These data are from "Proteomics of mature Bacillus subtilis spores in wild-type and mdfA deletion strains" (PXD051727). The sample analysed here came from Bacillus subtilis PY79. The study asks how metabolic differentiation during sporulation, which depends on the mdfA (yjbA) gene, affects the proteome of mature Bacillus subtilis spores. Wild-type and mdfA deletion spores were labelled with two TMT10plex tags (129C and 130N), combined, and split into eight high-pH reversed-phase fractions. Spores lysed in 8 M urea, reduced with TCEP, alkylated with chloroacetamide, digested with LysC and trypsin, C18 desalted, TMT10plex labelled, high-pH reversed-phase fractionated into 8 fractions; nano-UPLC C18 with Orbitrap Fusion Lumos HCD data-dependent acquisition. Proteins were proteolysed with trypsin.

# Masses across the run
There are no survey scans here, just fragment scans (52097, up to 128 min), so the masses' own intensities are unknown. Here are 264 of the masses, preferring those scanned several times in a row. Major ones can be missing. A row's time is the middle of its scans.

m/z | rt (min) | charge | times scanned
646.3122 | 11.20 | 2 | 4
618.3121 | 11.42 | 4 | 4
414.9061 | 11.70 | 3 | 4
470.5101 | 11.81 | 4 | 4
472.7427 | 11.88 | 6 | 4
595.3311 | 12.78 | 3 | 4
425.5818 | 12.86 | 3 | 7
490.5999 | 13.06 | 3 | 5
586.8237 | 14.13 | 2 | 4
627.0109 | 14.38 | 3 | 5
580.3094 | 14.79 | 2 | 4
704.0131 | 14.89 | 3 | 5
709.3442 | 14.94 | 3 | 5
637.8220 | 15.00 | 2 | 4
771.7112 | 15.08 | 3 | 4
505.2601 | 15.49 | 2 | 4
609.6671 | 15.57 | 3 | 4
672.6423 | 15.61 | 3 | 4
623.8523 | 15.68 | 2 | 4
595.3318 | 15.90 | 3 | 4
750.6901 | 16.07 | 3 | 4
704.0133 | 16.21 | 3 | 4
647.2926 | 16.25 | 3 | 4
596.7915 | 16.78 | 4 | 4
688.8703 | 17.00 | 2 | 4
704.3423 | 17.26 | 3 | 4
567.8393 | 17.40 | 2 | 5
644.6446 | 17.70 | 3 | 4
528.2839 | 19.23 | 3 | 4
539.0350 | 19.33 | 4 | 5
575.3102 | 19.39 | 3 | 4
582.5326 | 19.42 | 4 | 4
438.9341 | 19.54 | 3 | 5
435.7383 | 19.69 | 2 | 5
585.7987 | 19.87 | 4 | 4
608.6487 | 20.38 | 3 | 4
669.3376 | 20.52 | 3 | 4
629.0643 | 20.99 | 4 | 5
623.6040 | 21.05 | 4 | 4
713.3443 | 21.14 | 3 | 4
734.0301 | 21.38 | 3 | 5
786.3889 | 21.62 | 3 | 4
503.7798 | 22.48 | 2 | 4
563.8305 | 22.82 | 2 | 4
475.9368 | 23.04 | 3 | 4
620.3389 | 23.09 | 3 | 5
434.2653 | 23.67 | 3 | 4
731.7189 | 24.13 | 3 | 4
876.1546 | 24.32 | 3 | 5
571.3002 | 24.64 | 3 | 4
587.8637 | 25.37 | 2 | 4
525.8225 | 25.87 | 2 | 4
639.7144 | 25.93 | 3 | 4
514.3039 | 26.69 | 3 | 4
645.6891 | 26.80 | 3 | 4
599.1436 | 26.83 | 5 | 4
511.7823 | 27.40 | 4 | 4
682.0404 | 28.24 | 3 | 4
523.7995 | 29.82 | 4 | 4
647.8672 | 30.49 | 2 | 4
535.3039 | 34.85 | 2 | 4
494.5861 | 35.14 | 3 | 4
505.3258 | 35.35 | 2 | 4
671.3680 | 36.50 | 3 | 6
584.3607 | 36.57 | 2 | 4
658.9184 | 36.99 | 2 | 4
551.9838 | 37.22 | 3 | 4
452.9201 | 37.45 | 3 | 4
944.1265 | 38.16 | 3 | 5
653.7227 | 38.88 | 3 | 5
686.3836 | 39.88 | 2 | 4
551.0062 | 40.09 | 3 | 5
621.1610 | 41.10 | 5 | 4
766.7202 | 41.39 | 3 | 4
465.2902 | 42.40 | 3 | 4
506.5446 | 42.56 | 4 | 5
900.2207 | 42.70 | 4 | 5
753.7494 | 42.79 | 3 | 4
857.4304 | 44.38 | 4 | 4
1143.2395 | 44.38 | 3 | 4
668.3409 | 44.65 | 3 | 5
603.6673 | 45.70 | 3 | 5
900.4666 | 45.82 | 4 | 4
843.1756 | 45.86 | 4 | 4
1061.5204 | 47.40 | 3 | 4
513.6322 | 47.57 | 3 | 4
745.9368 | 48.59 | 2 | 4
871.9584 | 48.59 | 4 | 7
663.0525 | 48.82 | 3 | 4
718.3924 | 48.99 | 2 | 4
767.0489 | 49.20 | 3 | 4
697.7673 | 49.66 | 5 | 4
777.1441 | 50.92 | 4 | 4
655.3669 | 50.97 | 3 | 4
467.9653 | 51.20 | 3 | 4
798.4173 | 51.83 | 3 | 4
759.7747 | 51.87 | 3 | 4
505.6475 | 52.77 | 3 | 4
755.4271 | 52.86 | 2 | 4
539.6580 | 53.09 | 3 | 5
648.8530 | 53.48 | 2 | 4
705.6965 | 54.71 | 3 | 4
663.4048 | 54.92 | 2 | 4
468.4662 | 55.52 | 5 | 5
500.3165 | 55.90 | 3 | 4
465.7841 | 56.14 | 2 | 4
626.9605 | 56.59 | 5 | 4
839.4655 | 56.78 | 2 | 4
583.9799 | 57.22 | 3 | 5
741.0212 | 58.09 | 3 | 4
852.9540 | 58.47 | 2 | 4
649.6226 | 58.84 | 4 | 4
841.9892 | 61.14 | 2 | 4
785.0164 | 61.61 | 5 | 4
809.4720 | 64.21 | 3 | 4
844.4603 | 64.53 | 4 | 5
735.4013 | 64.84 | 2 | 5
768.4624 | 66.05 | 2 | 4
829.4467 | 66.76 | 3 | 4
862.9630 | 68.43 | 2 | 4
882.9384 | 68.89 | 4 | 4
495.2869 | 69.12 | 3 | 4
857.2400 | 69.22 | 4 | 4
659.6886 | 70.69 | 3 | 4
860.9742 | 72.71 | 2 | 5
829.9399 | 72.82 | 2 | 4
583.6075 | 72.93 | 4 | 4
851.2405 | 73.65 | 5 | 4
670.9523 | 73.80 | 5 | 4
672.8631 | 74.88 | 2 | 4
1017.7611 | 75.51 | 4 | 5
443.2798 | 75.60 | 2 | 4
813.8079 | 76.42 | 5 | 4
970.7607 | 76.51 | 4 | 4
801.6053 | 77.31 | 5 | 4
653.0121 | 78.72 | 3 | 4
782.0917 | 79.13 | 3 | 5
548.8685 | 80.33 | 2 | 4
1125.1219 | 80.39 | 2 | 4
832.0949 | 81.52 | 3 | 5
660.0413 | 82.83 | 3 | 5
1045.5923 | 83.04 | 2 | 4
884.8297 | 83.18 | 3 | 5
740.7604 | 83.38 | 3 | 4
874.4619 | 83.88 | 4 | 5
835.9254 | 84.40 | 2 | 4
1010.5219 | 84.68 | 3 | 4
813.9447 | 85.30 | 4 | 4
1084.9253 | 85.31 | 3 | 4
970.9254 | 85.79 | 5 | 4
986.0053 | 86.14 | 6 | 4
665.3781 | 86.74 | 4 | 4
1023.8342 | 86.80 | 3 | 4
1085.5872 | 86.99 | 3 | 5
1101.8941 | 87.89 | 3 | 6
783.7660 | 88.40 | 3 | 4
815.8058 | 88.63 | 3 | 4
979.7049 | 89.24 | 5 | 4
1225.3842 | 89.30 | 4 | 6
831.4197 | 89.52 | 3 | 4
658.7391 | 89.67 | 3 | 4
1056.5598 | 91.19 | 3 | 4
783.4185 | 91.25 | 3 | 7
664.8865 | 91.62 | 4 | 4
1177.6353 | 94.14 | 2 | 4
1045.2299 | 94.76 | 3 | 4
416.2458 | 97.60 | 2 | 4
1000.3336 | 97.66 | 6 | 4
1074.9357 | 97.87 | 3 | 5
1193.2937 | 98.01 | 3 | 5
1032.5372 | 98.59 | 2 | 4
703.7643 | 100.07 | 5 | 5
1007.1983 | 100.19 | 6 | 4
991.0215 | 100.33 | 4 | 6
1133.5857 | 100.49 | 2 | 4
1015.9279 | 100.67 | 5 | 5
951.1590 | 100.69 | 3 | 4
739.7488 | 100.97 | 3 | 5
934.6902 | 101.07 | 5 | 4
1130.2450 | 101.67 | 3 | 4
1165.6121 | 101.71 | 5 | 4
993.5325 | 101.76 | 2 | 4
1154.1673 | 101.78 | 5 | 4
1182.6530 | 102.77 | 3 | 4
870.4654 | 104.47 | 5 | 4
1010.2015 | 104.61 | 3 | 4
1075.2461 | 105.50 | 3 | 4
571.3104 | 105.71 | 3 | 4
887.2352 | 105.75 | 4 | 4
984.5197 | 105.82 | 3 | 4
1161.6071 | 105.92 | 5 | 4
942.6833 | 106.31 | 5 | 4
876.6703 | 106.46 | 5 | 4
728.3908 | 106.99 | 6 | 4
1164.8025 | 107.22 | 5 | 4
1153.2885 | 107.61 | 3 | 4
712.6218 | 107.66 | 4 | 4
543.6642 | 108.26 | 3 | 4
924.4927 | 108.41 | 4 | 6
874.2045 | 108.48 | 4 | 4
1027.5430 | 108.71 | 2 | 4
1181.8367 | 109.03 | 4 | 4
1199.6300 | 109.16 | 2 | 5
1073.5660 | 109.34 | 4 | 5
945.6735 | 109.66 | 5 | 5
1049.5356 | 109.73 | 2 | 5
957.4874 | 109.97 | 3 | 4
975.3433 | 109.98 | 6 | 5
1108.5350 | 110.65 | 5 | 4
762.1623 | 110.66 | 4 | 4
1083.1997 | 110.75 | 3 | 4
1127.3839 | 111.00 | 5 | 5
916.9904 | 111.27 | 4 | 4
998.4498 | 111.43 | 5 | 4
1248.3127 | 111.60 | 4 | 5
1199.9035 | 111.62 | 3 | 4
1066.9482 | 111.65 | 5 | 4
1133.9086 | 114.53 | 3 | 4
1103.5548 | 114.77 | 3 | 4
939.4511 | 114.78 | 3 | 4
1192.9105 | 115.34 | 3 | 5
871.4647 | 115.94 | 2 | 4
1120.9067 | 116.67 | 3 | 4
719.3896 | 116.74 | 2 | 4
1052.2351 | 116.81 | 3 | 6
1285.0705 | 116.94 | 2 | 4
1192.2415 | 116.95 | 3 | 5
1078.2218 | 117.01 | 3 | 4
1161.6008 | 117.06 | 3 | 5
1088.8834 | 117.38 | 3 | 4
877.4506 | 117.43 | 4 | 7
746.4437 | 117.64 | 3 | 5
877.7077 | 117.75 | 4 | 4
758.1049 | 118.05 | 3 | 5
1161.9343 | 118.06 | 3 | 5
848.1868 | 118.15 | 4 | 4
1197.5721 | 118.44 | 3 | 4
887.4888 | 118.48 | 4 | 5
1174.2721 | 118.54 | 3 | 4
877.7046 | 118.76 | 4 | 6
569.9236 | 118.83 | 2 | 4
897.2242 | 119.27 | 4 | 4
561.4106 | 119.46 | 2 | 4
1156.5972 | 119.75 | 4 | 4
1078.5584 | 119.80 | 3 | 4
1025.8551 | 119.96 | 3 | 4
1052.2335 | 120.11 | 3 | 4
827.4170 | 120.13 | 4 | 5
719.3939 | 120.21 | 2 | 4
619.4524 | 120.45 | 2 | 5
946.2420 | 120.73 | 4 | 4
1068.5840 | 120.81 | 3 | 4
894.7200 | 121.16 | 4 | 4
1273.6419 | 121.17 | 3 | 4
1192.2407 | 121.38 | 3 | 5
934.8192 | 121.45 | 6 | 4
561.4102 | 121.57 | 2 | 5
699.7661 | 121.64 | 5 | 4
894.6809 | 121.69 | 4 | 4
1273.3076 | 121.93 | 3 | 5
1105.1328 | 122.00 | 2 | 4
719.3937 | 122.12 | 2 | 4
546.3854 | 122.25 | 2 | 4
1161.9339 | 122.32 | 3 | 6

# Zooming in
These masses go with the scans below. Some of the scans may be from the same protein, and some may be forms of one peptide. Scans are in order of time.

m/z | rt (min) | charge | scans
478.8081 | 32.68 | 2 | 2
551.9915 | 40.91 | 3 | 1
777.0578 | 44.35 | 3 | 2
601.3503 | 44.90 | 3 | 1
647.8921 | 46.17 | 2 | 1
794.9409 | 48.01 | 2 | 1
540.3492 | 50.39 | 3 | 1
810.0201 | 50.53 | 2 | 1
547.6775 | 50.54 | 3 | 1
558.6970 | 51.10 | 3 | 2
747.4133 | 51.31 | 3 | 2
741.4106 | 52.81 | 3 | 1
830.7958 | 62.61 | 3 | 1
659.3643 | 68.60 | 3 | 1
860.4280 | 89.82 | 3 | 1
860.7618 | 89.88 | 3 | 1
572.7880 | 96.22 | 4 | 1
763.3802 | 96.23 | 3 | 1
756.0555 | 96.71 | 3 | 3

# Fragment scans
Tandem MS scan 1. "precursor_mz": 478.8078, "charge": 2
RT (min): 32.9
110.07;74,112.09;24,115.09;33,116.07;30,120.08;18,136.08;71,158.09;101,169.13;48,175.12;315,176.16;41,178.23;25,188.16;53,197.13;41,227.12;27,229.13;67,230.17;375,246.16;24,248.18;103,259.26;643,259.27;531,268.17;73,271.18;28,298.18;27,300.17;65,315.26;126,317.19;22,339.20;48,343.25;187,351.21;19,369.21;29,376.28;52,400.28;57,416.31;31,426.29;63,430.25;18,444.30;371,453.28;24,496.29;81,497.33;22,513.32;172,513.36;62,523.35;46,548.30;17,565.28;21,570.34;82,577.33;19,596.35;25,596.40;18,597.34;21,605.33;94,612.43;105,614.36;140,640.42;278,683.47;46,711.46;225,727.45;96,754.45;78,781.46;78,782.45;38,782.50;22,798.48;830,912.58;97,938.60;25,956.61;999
Matched peaks:
| m/z | ion |
|---|---|
| 175.12 | y1 +R |
| 246.16 | y2 +A |
| 317.19 | y3 +A |
| 513.32 | y5 +PV |
| 614.36 | y6 +T |
| 343.25 | b1 +(+229.16)-L |
| 444.30 | b2 +T |
| 640.42 | b4 +PV |
| 711.46 | b5 +A |
| 782.50 | b6 +A |
| 158.09 | y1-NH3 |
| 229.13 | y2-NH3 |
| 300.17 | y3-NH3 |
| 496.29 | y5-NH3 |
| 596.35 | y6-H2O |
| 597.34 | y6-NH3 |
| 426.29 | b2-H2O |
| 523.35 | b3-H2O |
| 315.26 | a1 |
| 416.31 | a2 |
| 513.36 | a3 |
| 612.43 | a4 |
| 683.47 | a5 |
| 956.61 | p |
| 268.17 | int PVA |
| 298.18 | int TPV |
| 339.20 | int PVAA |
| 369.21 | int TPVA |
| 112.09 | immonium R-NH3 |
| 230.17 | tag ion |
Leading candidate: (+229.16)-LTPVAAR - 99%

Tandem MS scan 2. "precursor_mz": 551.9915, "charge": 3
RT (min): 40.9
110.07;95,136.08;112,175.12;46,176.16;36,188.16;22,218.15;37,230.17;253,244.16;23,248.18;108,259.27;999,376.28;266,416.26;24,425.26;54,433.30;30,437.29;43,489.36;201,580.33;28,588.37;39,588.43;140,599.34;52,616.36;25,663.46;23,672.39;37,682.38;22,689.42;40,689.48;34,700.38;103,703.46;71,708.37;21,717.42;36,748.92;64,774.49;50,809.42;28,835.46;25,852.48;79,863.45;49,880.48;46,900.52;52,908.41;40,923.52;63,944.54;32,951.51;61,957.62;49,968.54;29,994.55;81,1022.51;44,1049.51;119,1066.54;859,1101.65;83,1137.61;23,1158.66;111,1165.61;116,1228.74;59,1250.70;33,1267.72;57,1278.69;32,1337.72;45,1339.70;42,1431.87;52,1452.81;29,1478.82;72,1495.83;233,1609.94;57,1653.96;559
Matched peaks:
| m/z | ion |
|---|---|
| 376.28 | y1 +K(+229.16) |
| 489.36 | y2 +I |
| 588.43 | y3 +V |
| 703.46 | y4 +D |
| 774.49 | y5 +A |
| 244.16 | b2^2 +(+229.16)-TR |
| 616.36 | b3 +E |
| 717.42 | b4 +T |
| 880.48 | b5 +Y |
| 951.51 | b6 +A |
| 1066.54 | b7 +D |
| 1165.61 | b8 +V |
| 1278.69 | b9 +I |
| 599.34 | b3-NH3 |
| 700.38 | b4-NH3 |
| 863.45 | b5-NH3 |
| 1049.51 | b7-NH3 |
| 588.37 | a3 |
| 689.42 | a4 |
| 852.48 | a5 |
| 923.52 | a6 |
| 1137.61 | a8 |
| 1250.70 | a9 |
| 1653.96 | p |
| 136.08 | immonium Y |
| 230.17 | tag ion |
Leading candidate: (+229.16)-TRETYADVIK(+229.16) - 99%

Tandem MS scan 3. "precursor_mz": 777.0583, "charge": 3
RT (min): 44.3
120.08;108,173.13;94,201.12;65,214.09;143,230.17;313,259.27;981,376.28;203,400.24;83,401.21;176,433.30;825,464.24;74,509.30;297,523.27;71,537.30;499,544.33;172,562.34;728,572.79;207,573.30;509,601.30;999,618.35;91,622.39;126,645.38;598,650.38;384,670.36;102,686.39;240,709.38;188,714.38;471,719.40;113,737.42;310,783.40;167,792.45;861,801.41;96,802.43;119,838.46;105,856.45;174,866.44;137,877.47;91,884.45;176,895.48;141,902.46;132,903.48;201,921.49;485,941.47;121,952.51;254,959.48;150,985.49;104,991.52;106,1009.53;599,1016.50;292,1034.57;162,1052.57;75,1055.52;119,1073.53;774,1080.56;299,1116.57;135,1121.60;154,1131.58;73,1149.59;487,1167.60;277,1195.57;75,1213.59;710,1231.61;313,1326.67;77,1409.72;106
Matched peaks:
| m/z | ion |
|---|---|
| 376.28 | y1 +K(+229.16) |
| 433.30 | y2 +G |
| 562.34 | y3 +E |
| 709.38 | y4 +M(+15.99) |
| 856.45 | y5 +F |
| 985.49 | y6 +E |
| 464.24 | b2 +(+229.16)-M(+15.99)S |
| 601.30 | b3 +H |
| 714.38 | b4 +I |
| 801.41 | b5 +S |
| 401.21 | b5^2 |
| 902.46 | b6 +T |
| 959.48 | b7 +G |
| 1016.50 | b8 +G |
| 1073.53 | b9 +G |
| 572.79 | b10^2 +A |
| 544.33 | y3-H2O |
| 645.38 | y4-CH4SO |
| 792.45 | y5-CH4SO |
| 921.49 | y6-CH4SO |
| 1034.57 | y7-CH4SO |
| 1080.56 | y7-H2O |
| 1121.60 | y8-CH4SO |
| 1167.60 | y8-H2O |
| 400.24 | b2-CH4SO |
| 537.30 | b3-CH4SO |
| 650.38 | b4-CH4SO |
| 737.42 | b5-CH4SO |
| 783.40 | b5-H2O |
| 838.46 | b6-CH4SO |
| 884.45 | b6-H2O |
| 895.48 | b7-CH4SO |
| 941.47 | b7-H2O |
| 952.51 | b8-CH4SO |
| 1009.53 | b9-CH4SO |
| 1055.52 | b9-H2O |
| 1213.59 | b11-H2O |
| 1326.67 | b12-H2O |
| 1409.72 | b13-CH4SO |
| 686.39 | a4 |
| 173.13 | int IS-CO |
| 201.12 | int IS |
| 120.08 | immonium F |
| 230.17 | tag ion |
Leading candidate: (+229.16)-M(+15.99)SHISTGGGASLEFM(+15.99)EGK(+229.16) - 98%

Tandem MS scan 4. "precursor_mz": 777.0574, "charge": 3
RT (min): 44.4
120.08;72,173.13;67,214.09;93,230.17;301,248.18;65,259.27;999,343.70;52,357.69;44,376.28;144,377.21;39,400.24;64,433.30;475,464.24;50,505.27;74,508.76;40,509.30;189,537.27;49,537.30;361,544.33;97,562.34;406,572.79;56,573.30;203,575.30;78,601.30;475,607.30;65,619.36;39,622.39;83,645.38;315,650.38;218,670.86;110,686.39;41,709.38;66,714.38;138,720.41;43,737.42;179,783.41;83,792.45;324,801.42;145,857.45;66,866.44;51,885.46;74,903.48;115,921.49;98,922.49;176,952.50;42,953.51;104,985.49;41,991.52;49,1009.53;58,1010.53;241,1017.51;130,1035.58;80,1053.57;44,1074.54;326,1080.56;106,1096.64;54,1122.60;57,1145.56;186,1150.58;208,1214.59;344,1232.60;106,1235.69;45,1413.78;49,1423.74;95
The same precursor as scan 3 and at about the same time. Recurring here: scan 3's b4, b5, b10^2, y1, y2, y3, y4 and y6.
Matched peaks:
| m/z | ion |
|---|---|
| 376.28 | y1 +K(+229.16) |
| 433.30 | y2 +G |
| 562.34 | y3 +E |
| 709.38 | y4 +M(+15.99) |
| 985.49 | y6 +EF |
| 377.21 | b1 +(+229.16)-M(+15.99) |
| 464.24 | b2 +S |
| 601.30 | b3 +H |
| 714.38 | b4 +I |
| 357.69 | b4^2 |
| 801.42 | b5 +S |
| 508.76 | b8^2 +TGG |
| 537.27 | b9^2 +G |
| 572.79 | b10^2 +A |
| 544.33 | y3-H2O |
| 645.38 | y4-CH4SO |
| 792.45 | y5-CH4SO |
| 921.49 | y6-CH4SO |
| 1080.56 | y7-H2O |
| 400.24 | b2-CH4SO |
| 537.30 | b3-CH4SO |
| 650.38 | b4-CH4SO |
| 737.42 | b5-CH4SO |
| 783.41 | b5-H2O |
| 952.50 | b8-CH4SO |
| 1009.53 | b9-CH4SO |
| 607.30 | b11-H2O^2 |
| 573.30 | a3 |
| 686.39 | a4 |
| 120.08 | immonium F |
| 230.17 | tag ion |
Leading candidate: (+229.16)-M(+15.99)SHISTGGGASLEFM(+15.99)EGK(+229.16) - 99%

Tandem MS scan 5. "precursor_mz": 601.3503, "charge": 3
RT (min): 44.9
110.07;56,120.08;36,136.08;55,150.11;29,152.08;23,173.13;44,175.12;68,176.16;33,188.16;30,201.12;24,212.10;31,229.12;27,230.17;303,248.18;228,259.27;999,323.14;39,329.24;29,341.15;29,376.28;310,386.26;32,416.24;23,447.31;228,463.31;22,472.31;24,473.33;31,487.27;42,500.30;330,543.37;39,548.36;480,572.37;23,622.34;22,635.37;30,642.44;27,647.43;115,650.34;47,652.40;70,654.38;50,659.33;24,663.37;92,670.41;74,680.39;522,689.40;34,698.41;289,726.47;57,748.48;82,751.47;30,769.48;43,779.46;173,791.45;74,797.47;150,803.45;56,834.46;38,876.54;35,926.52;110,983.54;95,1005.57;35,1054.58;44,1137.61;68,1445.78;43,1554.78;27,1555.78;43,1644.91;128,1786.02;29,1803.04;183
Matched peaks:
| m/z | ion |
|---|---|
| 376.28 | y1 +K(+229.16) |
| 447.31 | y2 +A |
| 548.36 | y3 +T |
| 647.43 | y4 +V |
| 748.48 | y5 +T |
| 876.54 | y7 +GA |
| 1005.57 | y8 +E |
| 329.24 | b1 +(+229.16)-V |
| 386.26 | b2 +G |
| 500.30 | b3 +N |
| 698.41 | b5 +PT |
| 797.47 | b6 +V |
| 926.52 | b7 +E |
| 983.54 | b8 +G |
| 1054.58 | b9 +A |
| 680.39 | b5-H2O |
| 779.46 | b6-H2O |
| 1137.61 | b10-H2O |
| 472.31 | a3 |
| 670.41 | a5 |
| 769.48 | a6 |
| 173.13 | int TV-CO |
| 201.12 | int TV |
| 212.10 | int NP |
| 229.12 | int VE |
| 230.17 | tag ion |
Leading candidate: (+229.16)-VGNPTVEGATVTAK(+229.16) - 99%

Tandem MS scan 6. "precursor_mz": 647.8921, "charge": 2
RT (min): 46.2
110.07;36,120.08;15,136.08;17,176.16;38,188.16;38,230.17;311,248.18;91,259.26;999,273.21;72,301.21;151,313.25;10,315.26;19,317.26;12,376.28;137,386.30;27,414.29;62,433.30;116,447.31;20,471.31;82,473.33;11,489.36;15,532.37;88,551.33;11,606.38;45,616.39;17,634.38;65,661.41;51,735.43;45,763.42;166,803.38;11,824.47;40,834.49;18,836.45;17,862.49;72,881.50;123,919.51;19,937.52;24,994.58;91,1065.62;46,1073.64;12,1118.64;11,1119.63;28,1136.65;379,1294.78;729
Matched peaks:
| m/z | ion |
|---|---|
| 376.28 | y1 +K(+229.16) |
| 433.30 | y2 +G |
| 532.37 | y3 +V |
| 661.41 | y4 +E |
| 824.47 | y5 +Y |
| 881.50 | y6 +G |
| 994.58 | y7 +L |
| 301.21 | b1 +(+229.16)-A |
| 414.29 | b2 +L |
| 471.31 | b3 +G |
| 634.38 | b4 +Y |
| 763.42 | b5 +E |
| 862.49 | b6 +V |
| 919.51 | b7 +G |
| 273.21 | a1 |
| 386.30 | a2 |
| 606.38 | a4 |
| 735.43 | a5 |
| 834.49 | a6 |
| 1294.78 | p |
| 136.08 | immonium Y |
| 230.17 | tag ion |
Leading candidate: (+229.16)-ALGYEVGK(+229.16) - 99%

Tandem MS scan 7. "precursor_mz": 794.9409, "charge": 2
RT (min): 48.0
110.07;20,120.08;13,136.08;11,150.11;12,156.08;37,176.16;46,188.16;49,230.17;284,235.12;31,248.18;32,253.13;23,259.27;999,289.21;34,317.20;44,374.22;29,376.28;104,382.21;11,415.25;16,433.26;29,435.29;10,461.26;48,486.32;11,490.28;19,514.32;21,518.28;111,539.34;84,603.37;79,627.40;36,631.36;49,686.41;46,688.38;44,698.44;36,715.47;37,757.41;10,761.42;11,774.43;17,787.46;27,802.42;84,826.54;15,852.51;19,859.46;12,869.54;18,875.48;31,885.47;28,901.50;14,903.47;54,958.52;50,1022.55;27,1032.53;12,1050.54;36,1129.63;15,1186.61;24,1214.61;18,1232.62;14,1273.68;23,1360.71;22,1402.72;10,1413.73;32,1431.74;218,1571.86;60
Matched peaks:
| m/z | ion |
|---|---|
| 376.28 | y1 +K(+229.16) |
| 539.34 | y2 +Y |
| 686.41 | y3 +F |
| 787.46 | y4 +T |
| 901.50 | y5 +N |
| 958.52 | y6 +G |
| 317.20 | b1 +(+229.16)-S |
| 374.22 | b2 +G |
| 461.26 | b3 +S |
| 518.28 | b4 +G |
| 631.36 | b5 +I |
| 688.38 | b6 +G |
| 802.42 | b7 +N |
| 903.47 | b8 +T |
| 1050.54 | b9 +F |
| 885.47 | b8-H2O |
| 1032.53 | b9-H2O |
| 289.21 | a1 |
| 433.26 | a3 |
| 490.28 | a4 |
| 603.37 | a5 |
| 774.43 | a7 |
| 875.48 | a8 |
| 1022.55 | a9 |
| 120.08 | immonium F |
| 136.08 | immonium Y |
| 230.17 | tag ion |
Leading candidate: (+229.16)-SGSGIGNTFYK(+229.16) - 99%

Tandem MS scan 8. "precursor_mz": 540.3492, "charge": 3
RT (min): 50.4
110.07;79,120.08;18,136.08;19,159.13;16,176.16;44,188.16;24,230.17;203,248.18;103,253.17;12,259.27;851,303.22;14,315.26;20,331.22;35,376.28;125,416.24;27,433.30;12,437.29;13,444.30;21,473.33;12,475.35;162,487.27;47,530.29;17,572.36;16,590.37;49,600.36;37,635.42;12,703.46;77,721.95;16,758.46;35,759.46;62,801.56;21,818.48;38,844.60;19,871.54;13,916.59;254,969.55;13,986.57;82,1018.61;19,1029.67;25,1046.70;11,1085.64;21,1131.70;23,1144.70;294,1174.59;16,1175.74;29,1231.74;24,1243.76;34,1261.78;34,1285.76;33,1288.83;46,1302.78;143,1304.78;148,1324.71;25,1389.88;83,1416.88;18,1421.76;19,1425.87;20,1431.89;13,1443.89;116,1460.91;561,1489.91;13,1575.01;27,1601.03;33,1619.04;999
Matched peaks:
| m/z | ion |
|---|---|
| 376.28 | y1 +K(+229.16) |
| 475.35 | y2 +V |
| 590.37 | y3 +D |
| 703.46 | y4 +I |
| 818.48 | y5 +D |
| 1175.74 | y6 +K(+229.16) |
| 1288.83 | y7 +L |
| 331.22 | b1 +(+229.16)-T |
| 444.30 | b2 +L |
| 801.56 | b3 +K(+229.16) |
| 916.59 | b4 +D |
| 1029.67 | b5 +I |
| 1144.70 | b6 +D |
| 1243.76 | b7 +V |
| 572.36 | y3-H2O |
| 303.22 | a1 |
| 1619.04 | p |
| 230.17 | tag ion |
Leading candidate: (+229.16)-TLK(+229.16)DIDVK(+229.16) - 99%

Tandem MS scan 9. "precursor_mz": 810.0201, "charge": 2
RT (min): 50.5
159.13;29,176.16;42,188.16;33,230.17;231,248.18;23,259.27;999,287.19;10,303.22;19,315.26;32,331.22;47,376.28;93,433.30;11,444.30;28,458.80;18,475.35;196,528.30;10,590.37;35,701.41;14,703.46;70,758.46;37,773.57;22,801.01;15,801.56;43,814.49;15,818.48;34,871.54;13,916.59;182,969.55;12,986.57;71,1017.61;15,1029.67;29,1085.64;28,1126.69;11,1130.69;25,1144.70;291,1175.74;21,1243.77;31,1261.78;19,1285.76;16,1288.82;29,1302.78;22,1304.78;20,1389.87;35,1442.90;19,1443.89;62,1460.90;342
Same neutral mass as scan 8, in a different charge state and at about the same time. Recurring here: that scan's b7, y1, y2, y3, y4, y5, y6 and y7.
Matched peaks:
| m/z | ion |
|---|---|
| 376.28 | y1 +K(+229.16) |
| 475.35 | y2 +V |
| 590.37 | y3 +D |
| 703.46 | y4 +I |
| 818.48 | y5 +D |
| 1175.74 | y6 +K(+229.16) |
| 1288.82 | y7 +L |
| 331.22 | b1 +(+229.16)-T |
| 444.30 | b2 +L |
| 801.56 | b3 +K(+229.16) |
| 916.59 | b4 +D |
| 458.80 | b4^2 |
| 1029.67 | b5 +I |
| 1144.70 | b6 +D |
| 1243.77 | b7 +V |
| 1126.69 | b6-H2O |
| 303.22 | a1 |
| 773.57 | a3 |
| 801.01 | p-H2O^2 |
| 701.41 | int K(+229.16)DID |
| 230.17 | tag ion |
Leading candidate: (+229.16)-TLK(+229.16)DIDVK(+229.16) - 99%

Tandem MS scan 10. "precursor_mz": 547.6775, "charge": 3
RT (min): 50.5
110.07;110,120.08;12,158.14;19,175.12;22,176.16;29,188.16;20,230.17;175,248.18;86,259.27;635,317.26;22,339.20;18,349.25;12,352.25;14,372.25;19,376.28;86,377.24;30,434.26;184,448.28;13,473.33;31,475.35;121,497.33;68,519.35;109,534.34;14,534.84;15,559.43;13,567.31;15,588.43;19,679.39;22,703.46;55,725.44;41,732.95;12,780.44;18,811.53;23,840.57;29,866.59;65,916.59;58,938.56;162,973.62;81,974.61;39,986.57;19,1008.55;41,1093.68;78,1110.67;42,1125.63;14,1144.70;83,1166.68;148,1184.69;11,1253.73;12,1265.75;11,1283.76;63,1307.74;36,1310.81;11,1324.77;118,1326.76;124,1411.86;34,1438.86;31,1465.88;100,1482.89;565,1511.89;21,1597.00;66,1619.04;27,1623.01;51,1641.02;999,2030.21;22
Matched peaks:
| m/z | ion |
|---|---|
| 376.28 | y1 +K(+229.16) |
| 475.35 | y2 +V |
| 703.46 | y4 +ID |
| 1310.81 | y7 +LK(+229.16)D(+21.98) |
| 1166.68 | b6 |
| 1265.75 | b7 +V |
| 1641.02 | p |
| 230.17 | tag ion |
Leading candidate: (+229.16)-TLK(+229.16)DIDVK(+229.16) and a sodium ion in place of a proton (+21.982 Da), position not fixed by the fragments - 40%

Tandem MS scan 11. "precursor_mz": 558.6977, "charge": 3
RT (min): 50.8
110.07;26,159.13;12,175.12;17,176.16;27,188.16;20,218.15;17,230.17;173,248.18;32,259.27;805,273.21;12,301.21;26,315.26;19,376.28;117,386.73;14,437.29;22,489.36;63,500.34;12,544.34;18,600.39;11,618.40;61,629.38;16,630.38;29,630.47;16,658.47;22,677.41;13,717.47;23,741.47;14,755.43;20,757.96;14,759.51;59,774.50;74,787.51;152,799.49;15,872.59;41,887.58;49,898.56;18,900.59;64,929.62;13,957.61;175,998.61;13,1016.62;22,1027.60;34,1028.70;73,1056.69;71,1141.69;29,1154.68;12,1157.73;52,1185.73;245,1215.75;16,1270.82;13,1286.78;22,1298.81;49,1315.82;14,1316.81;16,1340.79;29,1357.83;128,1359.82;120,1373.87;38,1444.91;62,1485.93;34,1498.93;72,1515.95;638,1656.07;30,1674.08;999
Matched peaks:
| m/z | ion |
|---|---|
| 376.28 | y1 +K(+229.16) |
| 489.36 | y2 +I |
| 618.40 | y3 +E |
| 717.47 | y4 +V |
| 774.50 | y5 +G |
| 887.58 | y6 +L |
| 1016.62 | y7 +E |
| 1373.87 | y8 +K(+229.16) |
| 301.21 | b1 +(+229.16)-A |
| 658.47 | b2 +K(+229.16) |
| 787.51 | b3 +E |
| 900.59 | b4 +L |
| 957.61 | b5 +G |
| 1056.69 | b6 +V |
| 1185.73 | b7 +E |
| 1298.81 | b8 +I |
| 600.39 | y3-H2O |
| 998.61 | y7-H2O |
| 273.21 | a1 |
| 630.47 | a2 |
| 759.51 | a3 |
| 929.62 | a5 |
| 1028.70 | a6 |
| 1157.73 | a7 |
| 1270.82 | a8 |
| 1674.08 | p |
| 230.17 | tag ion |
Leading candidate: (+229.16)-AK(+229.16)ELGVEIK(+229.16) - 99%

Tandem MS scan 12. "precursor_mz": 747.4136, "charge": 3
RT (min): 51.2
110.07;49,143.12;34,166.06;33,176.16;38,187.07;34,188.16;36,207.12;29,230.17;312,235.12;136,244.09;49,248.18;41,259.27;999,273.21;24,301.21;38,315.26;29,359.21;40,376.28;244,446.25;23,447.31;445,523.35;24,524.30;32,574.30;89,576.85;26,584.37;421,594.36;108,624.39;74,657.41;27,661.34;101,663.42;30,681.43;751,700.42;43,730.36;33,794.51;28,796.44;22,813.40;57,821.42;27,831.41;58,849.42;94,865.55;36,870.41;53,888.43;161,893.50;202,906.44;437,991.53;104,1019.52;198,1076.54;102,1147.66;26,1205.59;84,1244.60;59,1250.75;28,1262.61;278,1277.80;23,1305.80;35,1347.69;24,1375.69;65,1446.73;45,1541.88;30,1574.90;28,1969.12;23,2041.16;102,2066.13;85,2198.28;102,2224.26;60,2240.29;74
Matched peaks:
| m/z | ion |
|---|---|
| 376.28 | y1 +K(+229.16) |
| 447.31 | y2 +A |
| 584.37 | y3 +H |
| 681.43 | y4 +P |
| 794.51 | y5 +I |
| 865.55 | y6 +A |
| 359.21 | b1 +(+229.16)-E |
| 446.25 | b2 +S |
| 574.30 | b3 +Q |
| 661.34 | b4 +S |
| 849.42 | b6 +ST |
| 906.44 | b7 +G |
| 1019.52 | b8 +I |
| 1076.54 | b9 +G |
| 1205.59 | b10 +E |
| 1262.61 | b11 +G |
| 1375.69 | b12 +I |
| 1446.73 | b13 +A |
| 663.42 | y4-H2O |
| 1147.66 | y9-NH3 |
| 730.36 | b5-H2O |
| 831.41 | b6-H2O |
| 888.43 | b7-H2O |
| 1244.60 | b11-H2O |
| 821.42 | a6 |
| 991.53 | a8 |
| 1347.69 | a12 |
| 187.07 | int GE |
| 207.12 | int PH-CO |
| 235.12 | int PH |
| 244.09 | int GEG |
| 110.07 | immonium H |
| 230.17 | tag ion |
Leading candidate: (+229.16)-ESQSSTGIGEGIAIPHAK(+229.16) - 99%

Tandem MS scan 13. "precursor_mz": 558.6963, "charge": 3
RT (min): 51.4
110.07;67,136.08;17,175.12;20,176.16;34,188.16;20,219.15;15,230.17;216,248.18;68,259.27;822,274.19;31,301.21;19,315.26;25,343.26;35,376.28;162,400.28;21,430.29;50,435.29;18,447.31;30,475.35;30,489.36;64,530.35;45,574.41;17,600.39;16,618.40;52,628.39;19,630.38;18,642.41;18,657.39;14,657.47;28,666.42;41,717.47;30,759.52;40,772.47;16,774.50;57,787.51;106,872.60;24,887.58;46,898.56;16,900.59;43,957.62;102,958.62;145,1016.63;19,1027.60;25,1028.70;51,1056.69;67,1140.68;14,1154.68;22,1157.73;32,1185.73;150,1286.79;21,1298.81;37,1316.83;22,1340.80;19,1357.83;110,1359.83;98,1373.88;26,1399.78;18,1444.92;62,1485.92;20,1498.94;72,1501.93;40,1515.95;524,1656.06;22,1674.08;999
The same precursor as scan 11. Recurring here: that scan's y1, y2, y3, y4, y5, y6, y7 and y8.
Matched peaks:
| m/z | ion |
|---|---|
| 376.28 | y1 +K(+229.16) |
| 489.36 | y2 +I |
| 618.40 | y3 +E |
| 717.47 | y4 +V |
| 774.50 | y5 +G |
| 887.58 | y6 +L |
| 1016.63 | y7 +E |
| 1373.88 | y8 +K(+229.16) |
| 301.21 | b1 +(+229.16)-A |
| 787.51 | b3 +K(+229.16)E |
| 900.59 | b4 +L |
| 957.62 | b5 +G |
| 1056.69 | b6 +V |
| 1185.73 | b7 +E |
| 1298.81 | b8 +I |
| 600.39 | y3-H2O |
| 435.29 | y6-H2O^2 |
| 759.52 | a3 |
| 872.60 | a4 |
| 1157.73 | a7 |
| 1674.08 | p |
| 230.17 | tag ion |
Leading candidate: (+229.16)-AK(+229.16)ELGVEIK(+229.16) - 99%

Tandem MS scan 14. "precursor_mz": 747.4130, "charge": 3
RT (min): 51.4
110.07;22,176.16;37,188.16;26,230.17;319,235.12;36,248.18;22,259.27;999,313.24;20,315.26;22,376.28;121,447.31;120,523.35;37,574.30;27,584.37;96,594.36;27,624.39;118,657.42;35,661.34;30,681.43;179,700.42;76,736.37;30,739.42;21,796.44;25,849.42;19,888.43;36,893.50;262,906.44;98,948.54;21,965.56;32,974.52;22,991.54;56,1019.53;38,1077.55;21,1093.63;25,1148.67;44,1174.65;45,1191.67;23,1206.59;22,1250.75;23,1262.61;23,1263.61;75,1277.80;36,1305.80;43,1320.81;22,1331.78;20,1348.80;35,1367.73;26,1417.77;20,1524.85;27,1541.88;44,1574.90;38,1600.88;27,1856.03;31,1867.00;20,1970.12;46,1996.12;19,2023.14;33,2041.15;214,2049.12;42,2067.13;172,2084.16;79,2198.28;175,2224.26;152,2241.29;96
The same precursor as scan 12 and at about the same time. The peaks in common include that scan's b6, b7, b8, b11, y1, y2, y3 and y4.
Matched peaks:
| m/z | ion |
|---|---|
| 376.28 | y1 +K(+229.16) |
| 447.31 | y2 +A |
| 584.37 | y3 +H |
| 681.43 | y4 +P |
| 574.30 | b3 +(+229.16)-ESQ |
| 661.34 | b4 +S |
| 849.42 | b6 +ST |
| 906.44 | b7 +G |
| 1019.53 | b8 +I |
| 1262.61 | b11 +GEG |
| 888.43 | b7-H2O |
| 110.07 | immonium H |
| 230.17 | tag ion |
Leading candidate: (+229.16)-ESQSSTGIGEGIAIPHAK(+229.16) - 99%

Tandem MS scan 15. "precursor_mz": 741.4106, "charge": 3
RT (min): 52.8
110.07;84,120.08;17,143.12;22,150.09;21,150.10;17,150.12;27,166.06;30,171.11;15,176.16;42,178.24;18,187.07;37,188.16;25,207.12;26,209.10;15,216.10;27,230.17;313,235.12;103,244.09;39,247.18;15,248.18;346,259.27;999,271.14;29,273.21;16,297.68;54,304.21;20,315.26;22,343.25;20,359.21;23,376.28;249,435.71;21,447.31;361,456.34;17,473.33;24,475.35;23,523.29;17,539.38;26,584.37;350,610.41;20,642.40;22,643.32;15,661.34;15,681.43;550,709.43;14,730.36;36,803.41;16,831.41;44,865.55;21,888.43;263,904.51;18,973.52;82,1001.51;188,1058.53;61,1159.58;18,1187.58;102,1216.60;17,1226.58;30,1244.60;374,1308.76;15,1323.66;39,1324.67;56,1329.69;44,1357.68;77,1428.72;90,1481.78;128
Matched peaks:
| m/z | ion |
|---|---|
| 376.28 | y1 +K(+229.16) |
| 447.31 | y2 +A |
| 584.37 | y3 +H |
| 681.43 | y4 +P |
| 865.55 | y6 +AI |
| 359.21 | b1 +(+229.16)-E |
| 661.34 | b4 +SQS |
| 831.41 | b6 +ST(-18.01) |
| 888.43 | b7 +G |
| 1001.51 | b8 +I |
| 1058.53 | b9 +G |
| 1187.58 | b10 +E |
| 1244.60 | b11 +G |
| 1357.68 | b12 +I |
| 1428.72 | b13 +A |
| 643.32 | b4-H2O |
| 730.36 | b5-H2O |
| 1226.58 | b11-H2O |
| 803.41 | a6 |
| 973.52 | a8 |
| 1159.58 | a10 |
| 1216.60 | a11 |
| 1329.69 | a12 |
| 143.12 | int GI-CO |
| 171.11 | int GI |
| 187.07 | int GE |
| 207.12 | int PH-CO |
| 209.10 | int HA |
| 216.10 | int SQ |
| 235.12 | int PH |
| 244.09 | int GEG |
| 110.07 | immonium H |
| 230.17 | tag ion |
Leading candidate: (+229.16)-ESQSST(-18.01)GIGEGIAIPHAK(+229.16) - 40% / (+229.16)-ESQSS(-18.01)TGIGEGIAIPHAK(+229.16) - 40%
The fragments leave the site open.

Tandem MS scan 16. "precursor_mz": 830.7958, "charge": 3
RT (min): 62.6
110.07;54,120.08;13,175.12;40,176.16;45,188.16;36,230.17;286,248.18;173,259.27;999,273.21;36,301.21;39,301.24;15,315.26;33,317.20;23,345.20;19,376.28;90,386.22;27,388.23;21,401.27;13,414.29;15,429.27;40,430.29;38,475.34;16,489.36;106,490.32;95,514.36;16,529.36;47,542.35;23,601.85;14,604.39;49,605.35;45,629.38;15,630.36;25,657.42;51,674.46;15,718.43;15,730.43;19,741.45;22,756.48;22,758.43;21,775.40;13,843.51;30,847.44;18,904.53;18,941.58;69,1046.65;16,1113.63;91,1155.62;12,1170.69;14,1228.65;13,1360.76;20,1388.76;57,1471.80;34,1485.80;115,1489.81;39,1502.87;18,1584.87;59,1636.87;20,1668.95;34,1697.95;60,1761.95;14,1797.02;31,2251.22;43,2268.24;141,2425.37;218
Matched peaks:
| m/z | ion |
|---|---|
| 175.12 | y1 +R |
| 388.23 | y3 +NV |
| 630.36 | y5 +LE |
| 941.58 | y8 +VLV |
| 1113.63 | y10 +GD |
| 1228.65 | y11 +D |
| 301.21 | b1 +(+229.16)-A |
| 429.27 | b2 +Q |
| 542.35 | b3 +I |
| 629.38 | b4 +S |
| 758.43 | b5 +E |
| 775.40 | b10^2 |
| 1761.95 | b12 +VL |
| 1668.95 | y13-CH4SO |
| 1485.80 | b10-CH4SO |
| 1584.87 | b11-CH4SO |
| 1697.95 | b12-CH4SO |
| 1797.02 | b13-CH4SO |
| 273.21 | a1 |
| 401.27 | a2 |
| 514.36 | a3 |
| 730.43 | a5 |
| 230.17 | tag ion |
Leading candidate: (+229.16)-AQISEM(+15.99)K(+229.16)DGDVLVLENVR - 90%

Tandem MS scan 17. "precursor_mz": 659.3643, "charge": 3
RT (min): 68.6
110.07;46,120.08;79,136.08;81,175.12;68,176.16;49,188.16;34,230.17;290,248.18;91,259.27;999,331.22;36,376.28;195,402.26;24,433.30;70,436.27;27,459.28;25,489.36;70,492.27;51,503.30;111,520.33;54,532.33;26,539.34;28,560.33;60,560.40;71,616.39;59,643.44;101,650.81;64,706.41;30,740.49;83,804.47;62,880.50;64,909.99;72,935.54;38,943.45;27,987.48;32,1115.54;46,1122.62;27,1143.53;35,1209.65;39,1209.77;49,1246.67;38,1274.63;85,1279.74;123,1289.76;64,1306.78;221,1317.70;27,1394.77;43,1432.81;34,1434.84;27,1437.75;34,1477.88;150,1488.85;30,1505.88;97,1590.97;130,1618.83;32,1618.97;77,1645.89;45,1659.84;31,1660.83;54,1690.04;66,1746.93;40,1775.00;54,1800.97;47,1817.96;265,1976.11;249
Matched peaks:
| m/z | ion |
|---|---|
| 376.28 | y1 +K(+229.16) |
| 539.34 | y2 +Y |
| 1246.67 | y8 |
| 1317.70 | y9 +A |
| 1645.89 | y12 +TQV |
| 331.22 | b1 +(+229.16)-T |
| 560.33 | b3 +TQ |
| 1437.75 | b11 |
| 532.33 | a3 |
| 120.08 | immonium F |
| 136.08 | immonium Y |
| 230.17 | tag ion |
Leading candidate: (+229.16)-TTQVAPFVNVEYK(+229.16) plus a sodium ion in place of a proton (+21.982 Da), site not determined - 35%

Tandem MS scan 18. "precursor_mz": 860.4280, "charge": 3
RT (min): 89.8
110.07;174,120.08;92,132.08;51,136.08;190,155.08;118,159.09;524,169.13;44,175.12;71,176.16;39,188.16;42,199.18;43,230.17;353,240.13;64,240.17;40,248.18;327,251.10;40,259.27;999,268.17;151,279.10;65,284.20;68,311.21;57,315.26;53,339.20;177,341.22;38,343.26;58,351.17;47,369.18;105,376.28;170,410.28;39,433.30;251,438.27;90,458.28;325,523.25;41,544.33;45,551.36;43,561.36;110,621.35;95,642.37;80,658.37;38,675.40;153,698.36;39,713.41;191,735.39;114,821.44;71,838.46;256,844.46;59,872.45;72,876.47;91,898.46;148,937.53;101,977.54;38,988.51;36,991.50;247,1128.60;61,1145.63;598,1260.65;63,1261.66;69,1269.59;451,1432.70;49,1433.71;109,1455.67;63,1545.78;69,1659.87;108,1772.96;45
Matched peaks:
| m/z | ion |
|---|---|
| 376.28 | y1 +K(+229.16) |
| 433.30 | y2 +G |
| 561.36 | y3 +Q |
| 675.40 | y4 +N |
| 838.46 | y5 +Y |
| 937.53 | y6 +V |
| 343.26 | b1 +(+229.16)-I |
| 458.28 | b2 +D |
| 642.37 | b4 +PS |
| 713.41 | b5 +A |
| 876.47 | b6 +Y |
| 991.50 | b7 +D |
| 1269.59 | b9 +YD |
| 1455.67 | b10 +W |
| 544.33 | y3-NH3 |
| 658.37 | y4-NH3 |
| 821.44 | y5-NH3 |
| 315.26 | a1 |
| 251.10 | int YD-CO |
| 279.10 | int YD |
| 136.08 | immonium Y |
| 159.09 | immonium W |
| 230.17 | tag ion |
Leading candidate: (+229.16)-IDPSAYDYDWWVYNQGK(+229.16) with an M+1 precursor - 99%

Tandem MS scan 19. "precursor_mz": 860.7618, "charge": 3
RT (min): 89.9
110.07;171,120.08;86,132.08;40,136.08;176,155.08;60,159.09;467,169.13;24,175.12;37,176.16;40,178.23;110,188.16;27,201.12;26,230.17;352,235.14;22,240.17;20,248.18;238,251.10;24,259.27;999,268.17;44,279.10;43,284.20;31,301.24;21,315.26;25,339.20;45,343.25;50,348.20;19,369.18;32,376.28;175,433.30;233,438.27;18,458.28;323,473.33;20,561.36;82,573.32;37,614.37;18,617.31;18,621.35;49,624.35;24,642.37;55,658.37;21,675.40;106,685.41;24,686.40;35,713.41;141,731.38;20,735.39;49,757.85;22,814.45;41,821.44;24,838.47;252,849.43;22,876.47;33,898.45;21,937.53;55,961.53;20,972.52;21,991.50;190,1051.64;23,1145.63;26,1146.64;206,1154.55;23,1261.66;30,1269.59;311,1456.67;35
Matched peaks:
| m/z | ion |
|---|---|
| 376.28 | y1 +K(+229.16) |
| 433.30 | y2 +G |
| 561.36 | y3 +Q |
| 675.40 | y4 +N |
| 838.47 | y5 +Y |
| 937.53 | y6 +V |
| 343.25 | b1 +(+229.16)-I |
| 458.28 | b2 +D |
| 642.37 | b4 +PS |
| 713.41 | b5 +A |
| 876.47 | b6 +Y |
| 991.50 | b7 +D |
| 1154.55 | b8 +Y |
| 1269.59 | b9 +D |
| 658.37 | y4-NH3 |
| 821.44 | y5-NH3 |
| 624.35 | b4-H2O |
| 315.26 | a1 |
| 614.37 | a4 |
| 685.41 | a5 |
| 251.10 | int YD-CO |
| 279.10 | int YD |
| 136.08 | immonium Y |
| 159.09 | immonium W |
| 230.17 | tag ion |
Leading candidate: (+229.16)-IDPSAYDYDWWVYNQGK(+229.16) with an M+2 precursor - 99%

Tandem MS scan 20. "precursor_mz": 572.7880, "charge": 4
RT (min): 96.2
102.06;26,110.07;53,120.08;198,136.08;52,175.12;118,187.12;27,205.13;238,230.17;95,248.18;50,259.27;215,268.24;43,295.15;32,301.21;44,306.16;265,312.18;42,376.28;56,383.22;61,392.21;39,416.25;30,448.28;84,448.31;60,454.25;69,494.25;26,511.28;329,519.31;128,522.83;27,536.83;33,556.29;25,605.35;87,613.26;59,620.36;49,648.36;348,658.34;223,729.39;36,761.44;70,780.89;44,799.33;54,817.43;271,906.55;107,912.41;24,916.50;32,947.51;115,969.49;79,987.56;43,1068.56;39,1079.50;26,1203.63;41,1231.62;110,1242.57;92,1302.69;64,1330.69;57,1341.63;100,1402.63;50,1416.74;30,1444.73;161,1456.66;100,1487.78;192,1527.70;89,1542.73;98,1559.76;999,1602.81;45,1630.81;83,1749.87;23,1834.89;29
Matched peaks:
| m/z | ion |
|---|---|
| 175.12 | y1 +R |
| 312.18 | y2 +H |
| 383.22 | y3 +A |
| 454.25 | y4 +A |
| 511.28 | y5 +G |
| 658.34 | y6 +F |
| 729.39 | y7 +A |
| 1456.66 | y13 |
| 1527.70 | y14 +A |
| 301.21 | b1 +(+229.16)-A |
| 448.28 | b2 +F |
| 519.31 | b3 +A |
| 648.36 | b4 +E |
| 761.44 | b5 +L |
| 969.49 | b7 +AD(+21.98) |
| 1068.56 | b8 +V |
| 1231.62 | b9 +Y |
| 1330.69 | b10 +V |
| 1444.73 | b11 +N |
| 1559.76 | b12 +D |
| 1630.81 | b13 +A |
| 1834.89 | b15 +FG |
| 295.15 | y2-NH3 |
| 494.25 | y5-NH3 |
| 1542.73 | b12-NH3 |
| 620.36 | a4 |
| 1203.63 | a9 |
| 1302.69 | a10 |
| 1416.74 | a11 |
| 1602.81 | a13 |
| 102.06 | immonium E |
| 110.07 | immonium H |
| 120.08 | immonium F |
| 136.08 | immonium Y |
| 230.17 | tag ion |
Leading candidate: (+229.16)-AFAELADVYVNDAFGAAHR + a sodium ion in place of a proton (+21.982 Da) (site open) - 90%

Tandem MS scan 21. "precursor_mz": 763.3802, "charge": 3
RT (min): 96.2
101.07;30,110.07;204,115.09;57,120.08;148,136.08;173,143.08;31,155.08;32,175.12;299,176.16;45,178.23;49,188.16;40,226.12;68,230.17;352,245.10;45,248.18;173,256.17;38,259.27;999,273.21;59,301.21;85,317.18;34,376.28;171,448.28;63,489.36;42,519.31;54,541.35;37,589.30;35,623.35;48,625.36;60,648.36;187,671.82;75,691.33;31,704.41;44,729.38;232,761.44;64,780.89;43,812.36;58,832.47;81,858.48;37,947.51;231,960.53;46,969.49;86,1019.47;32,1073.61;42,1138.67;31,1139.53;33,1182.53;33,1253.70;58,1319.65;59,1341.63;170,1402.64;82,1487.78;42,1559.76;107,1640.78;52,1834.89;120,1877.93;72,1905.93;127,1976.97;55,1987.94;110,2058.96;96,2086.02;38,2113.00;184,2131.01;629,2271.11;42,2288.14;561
Same neutral mass as scan 20, in a different charge state and at about the same time. A modification may sit on another residue here, which would move the fragments between the two sites. The peaks in common include that scan's b2, b3, b4, b5, b12, b15, y1 and y7.
Matched peaks:
| m/z | ion |
|---|---|
| 175.12 | y1 +R |
| 729.38 | y7 |
| 1341.63 | y12 |
| 1640.78 | y15 +LAD |
| 1987.94 | y18 +FAE |
| 301.21 | b1 +(+229.16)-A |
| 448.28 | b2 +F |
| 519.31 | b3 +A |
| 648.36 | b4 +E |
| 761.44 | b5 +L |
| 832.47 | b6 +A |
| 947.51 | b7 +D |
| 1559.76 | b12 |
| 1834.89 | b15 +AFG |
| 1905.93 | b16 +A |
| 1976.97 | b17 +A |
| 273.21 | a1 |
| 1877.93 | a16 |
| 2288.14 | p |
| 110.07 | immonium H |
| 120.08 | immonium F |
| 136.08 | immonium Y |
| 230.17 | tag ion |
Leading candidate: (+229.16)-AFAELADVYVNDAFGAAHR, carrying a sodium ion in place of a proton (+21.982 Da) at an undetermined site - 90%

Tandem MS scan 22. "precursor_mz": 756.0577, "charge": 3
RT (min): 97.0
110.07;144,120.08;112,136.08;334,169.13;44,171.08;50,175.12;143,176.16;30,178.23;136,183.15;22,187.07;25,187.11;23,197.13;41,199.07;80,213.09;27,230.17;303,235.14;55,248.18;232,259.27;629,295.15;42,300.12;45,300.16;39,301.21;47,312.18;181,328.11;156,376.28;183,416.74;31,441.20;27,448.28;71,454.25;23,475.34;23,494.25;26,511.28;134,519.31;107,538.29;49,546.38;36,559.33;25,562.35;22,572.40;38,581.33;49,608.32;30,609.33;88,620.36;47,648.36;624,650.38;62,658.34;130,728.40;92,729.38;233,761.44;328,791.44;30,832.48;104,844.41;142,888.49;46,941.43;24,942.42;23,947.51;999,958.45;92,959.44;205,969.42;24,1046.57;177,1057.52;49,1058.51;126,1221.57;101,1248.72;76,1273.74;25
Relative to scan 21, this peptide measures about 21.97 Da lighter. The peaks in common include scan 21's b2, b3, b4, b5, b6, b7, y1 and y7.
Matched peaks:
| m/z | ion |
|---|---|
| 175.12 | y1 +R |
| 312.18 | y2 +H |
| 454.25 | y4 +AA |
| 511.28 | y5 +G |
| 658.34 | y6 +F |
| 729.38 | y7 +A |
| 844.41 | y8 +D |
| 958.45 | y9 +N |
| 1057.52 | y10 +V |
| 301.21 | b1 +(+229.16)-A |
| 448.28 | b2 +F |
| 519.31 | b3 +A |
| 648.36 | b4 +E |
| 761.44 | b5 +L |
| 832.48 | b6 +A |
| 947.51 | b7 +D |
| 1046.57 | b8 +V |
| 295.15 | y2-NH3 |
| 494.25 | y5-NH3 |
| 941.43 | y9-NH3 |
| 620.36 | a4 |
| 187.07 | int AD |
| 300.16 | int LAD |
| 110.07 | immonium H |
| 120.08 | immonium F |
| 136.08 | immonium Y |
| 230.17 | tag ion |
Leading candidate: (+229.16)-AFAELADVYVNDAFGAAHR - 90%

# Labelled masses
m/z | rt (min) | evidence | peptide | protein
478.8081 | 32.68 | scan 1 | (+229.16)-LTPVAAR | pgk
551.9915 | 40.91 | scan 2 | (+229.16)-TRETYADVIK(+229.16) | pgk
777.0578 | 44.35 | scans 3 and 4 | (+229.16)-M(+15.99)SHISTGGGASLEFM(+15.99)EGK(+229.16) | pgk
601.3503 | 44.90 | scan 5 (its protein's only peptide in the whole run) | (+229.16)-VGNPTVEGATVTAK(+229.16) | rplU (rests on one peptide)
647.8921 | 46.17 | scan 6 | (+229.16)-ALGYEVGK(+229.16) | pgk
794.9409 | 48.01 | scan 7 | (+229.16)-SGSGIGNTFYK(+229.16) | fruA
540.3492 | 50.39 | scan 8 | (+229.16)-TLK(+229.16)DIDVK(+229.16) | pgk
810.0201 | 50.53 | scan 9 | (+229.16)-TLK(+229.16)DIDVK(+229.16) | pgk
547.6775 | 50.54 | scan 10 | (+229.16)-TLK(+229.16)DIDVK(+229.16), carrying a sodium ion in place of a proton (+21.982 Da) at an undetermined site (only a guess) | pgk, if the peptide is right
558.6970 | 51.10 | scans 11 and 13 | (+229.16)-AK(+229.16)ELGVEIK(+229.16) | fruA
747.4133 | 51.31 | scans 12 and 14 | (+229.16)-ESQSSTGIGEGIAIPHAK(+229.16) | fruA
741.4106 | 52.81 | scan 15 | (+229.16)-ESQSST(-18.01)GIGEGIAIPHAK(+229.16) (site uncertain) | fruA
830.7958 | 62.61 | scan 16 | (+229.16)-AQISEM(+15.99)K(+229.16)DGDVLVLENVR | pgk
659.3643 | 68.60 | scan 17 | (+229.16)-TTQVAPFVNVEYK(+229.16) with a sodium ion in place of a proton (+21.982 Da); the site is not settled (only a guess) | ylbC, if the peptide is right
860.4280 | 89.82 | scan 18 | (+229.16)-IDPSAYDYDWWVYNQGK(+229.16) with an M+1 precursor | ylbC
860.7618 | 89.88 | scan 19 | (+229.16)-IDPSAYDYDWWVYNQGK(+229.16) with an M+2 precursor | ylbC
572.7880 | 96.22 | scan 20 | (+229.16)-AFAELADVYVNDAFGAAHR + a sodium ion in place of a proton (+21.982 Da) (site open) | pgk
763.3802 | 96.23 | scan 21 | (+229.16)-AFAELADVYVNDAFGAAHR with a sodium ion in place of a proton (+21.982 Da) (unlocalised) | pgk
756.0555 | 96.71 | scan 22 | (+229.16)-AFAELADVYVNDAFGAAHR | pgk

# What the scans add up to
- Scans 1, 2, 3, 4, 6, 8, 9, 16, 20, 21 and 22: 7 peptides of Phosphoglycerate kinase (pgk, P40924). These scans cover residues 5-12, 73-79, 101-118, 133-151, 228-235, 299-308 and 366-383 of its 394 residues. Scan 10 may belong here too.
- Scans 7, 11, 12, 13, 14 and 15: 3 peptides of PTS system fructose-specific EIIABC component (fruA, P71012). These scans cover residues 52-69, 196-204 and 293-303 of its 635 residues.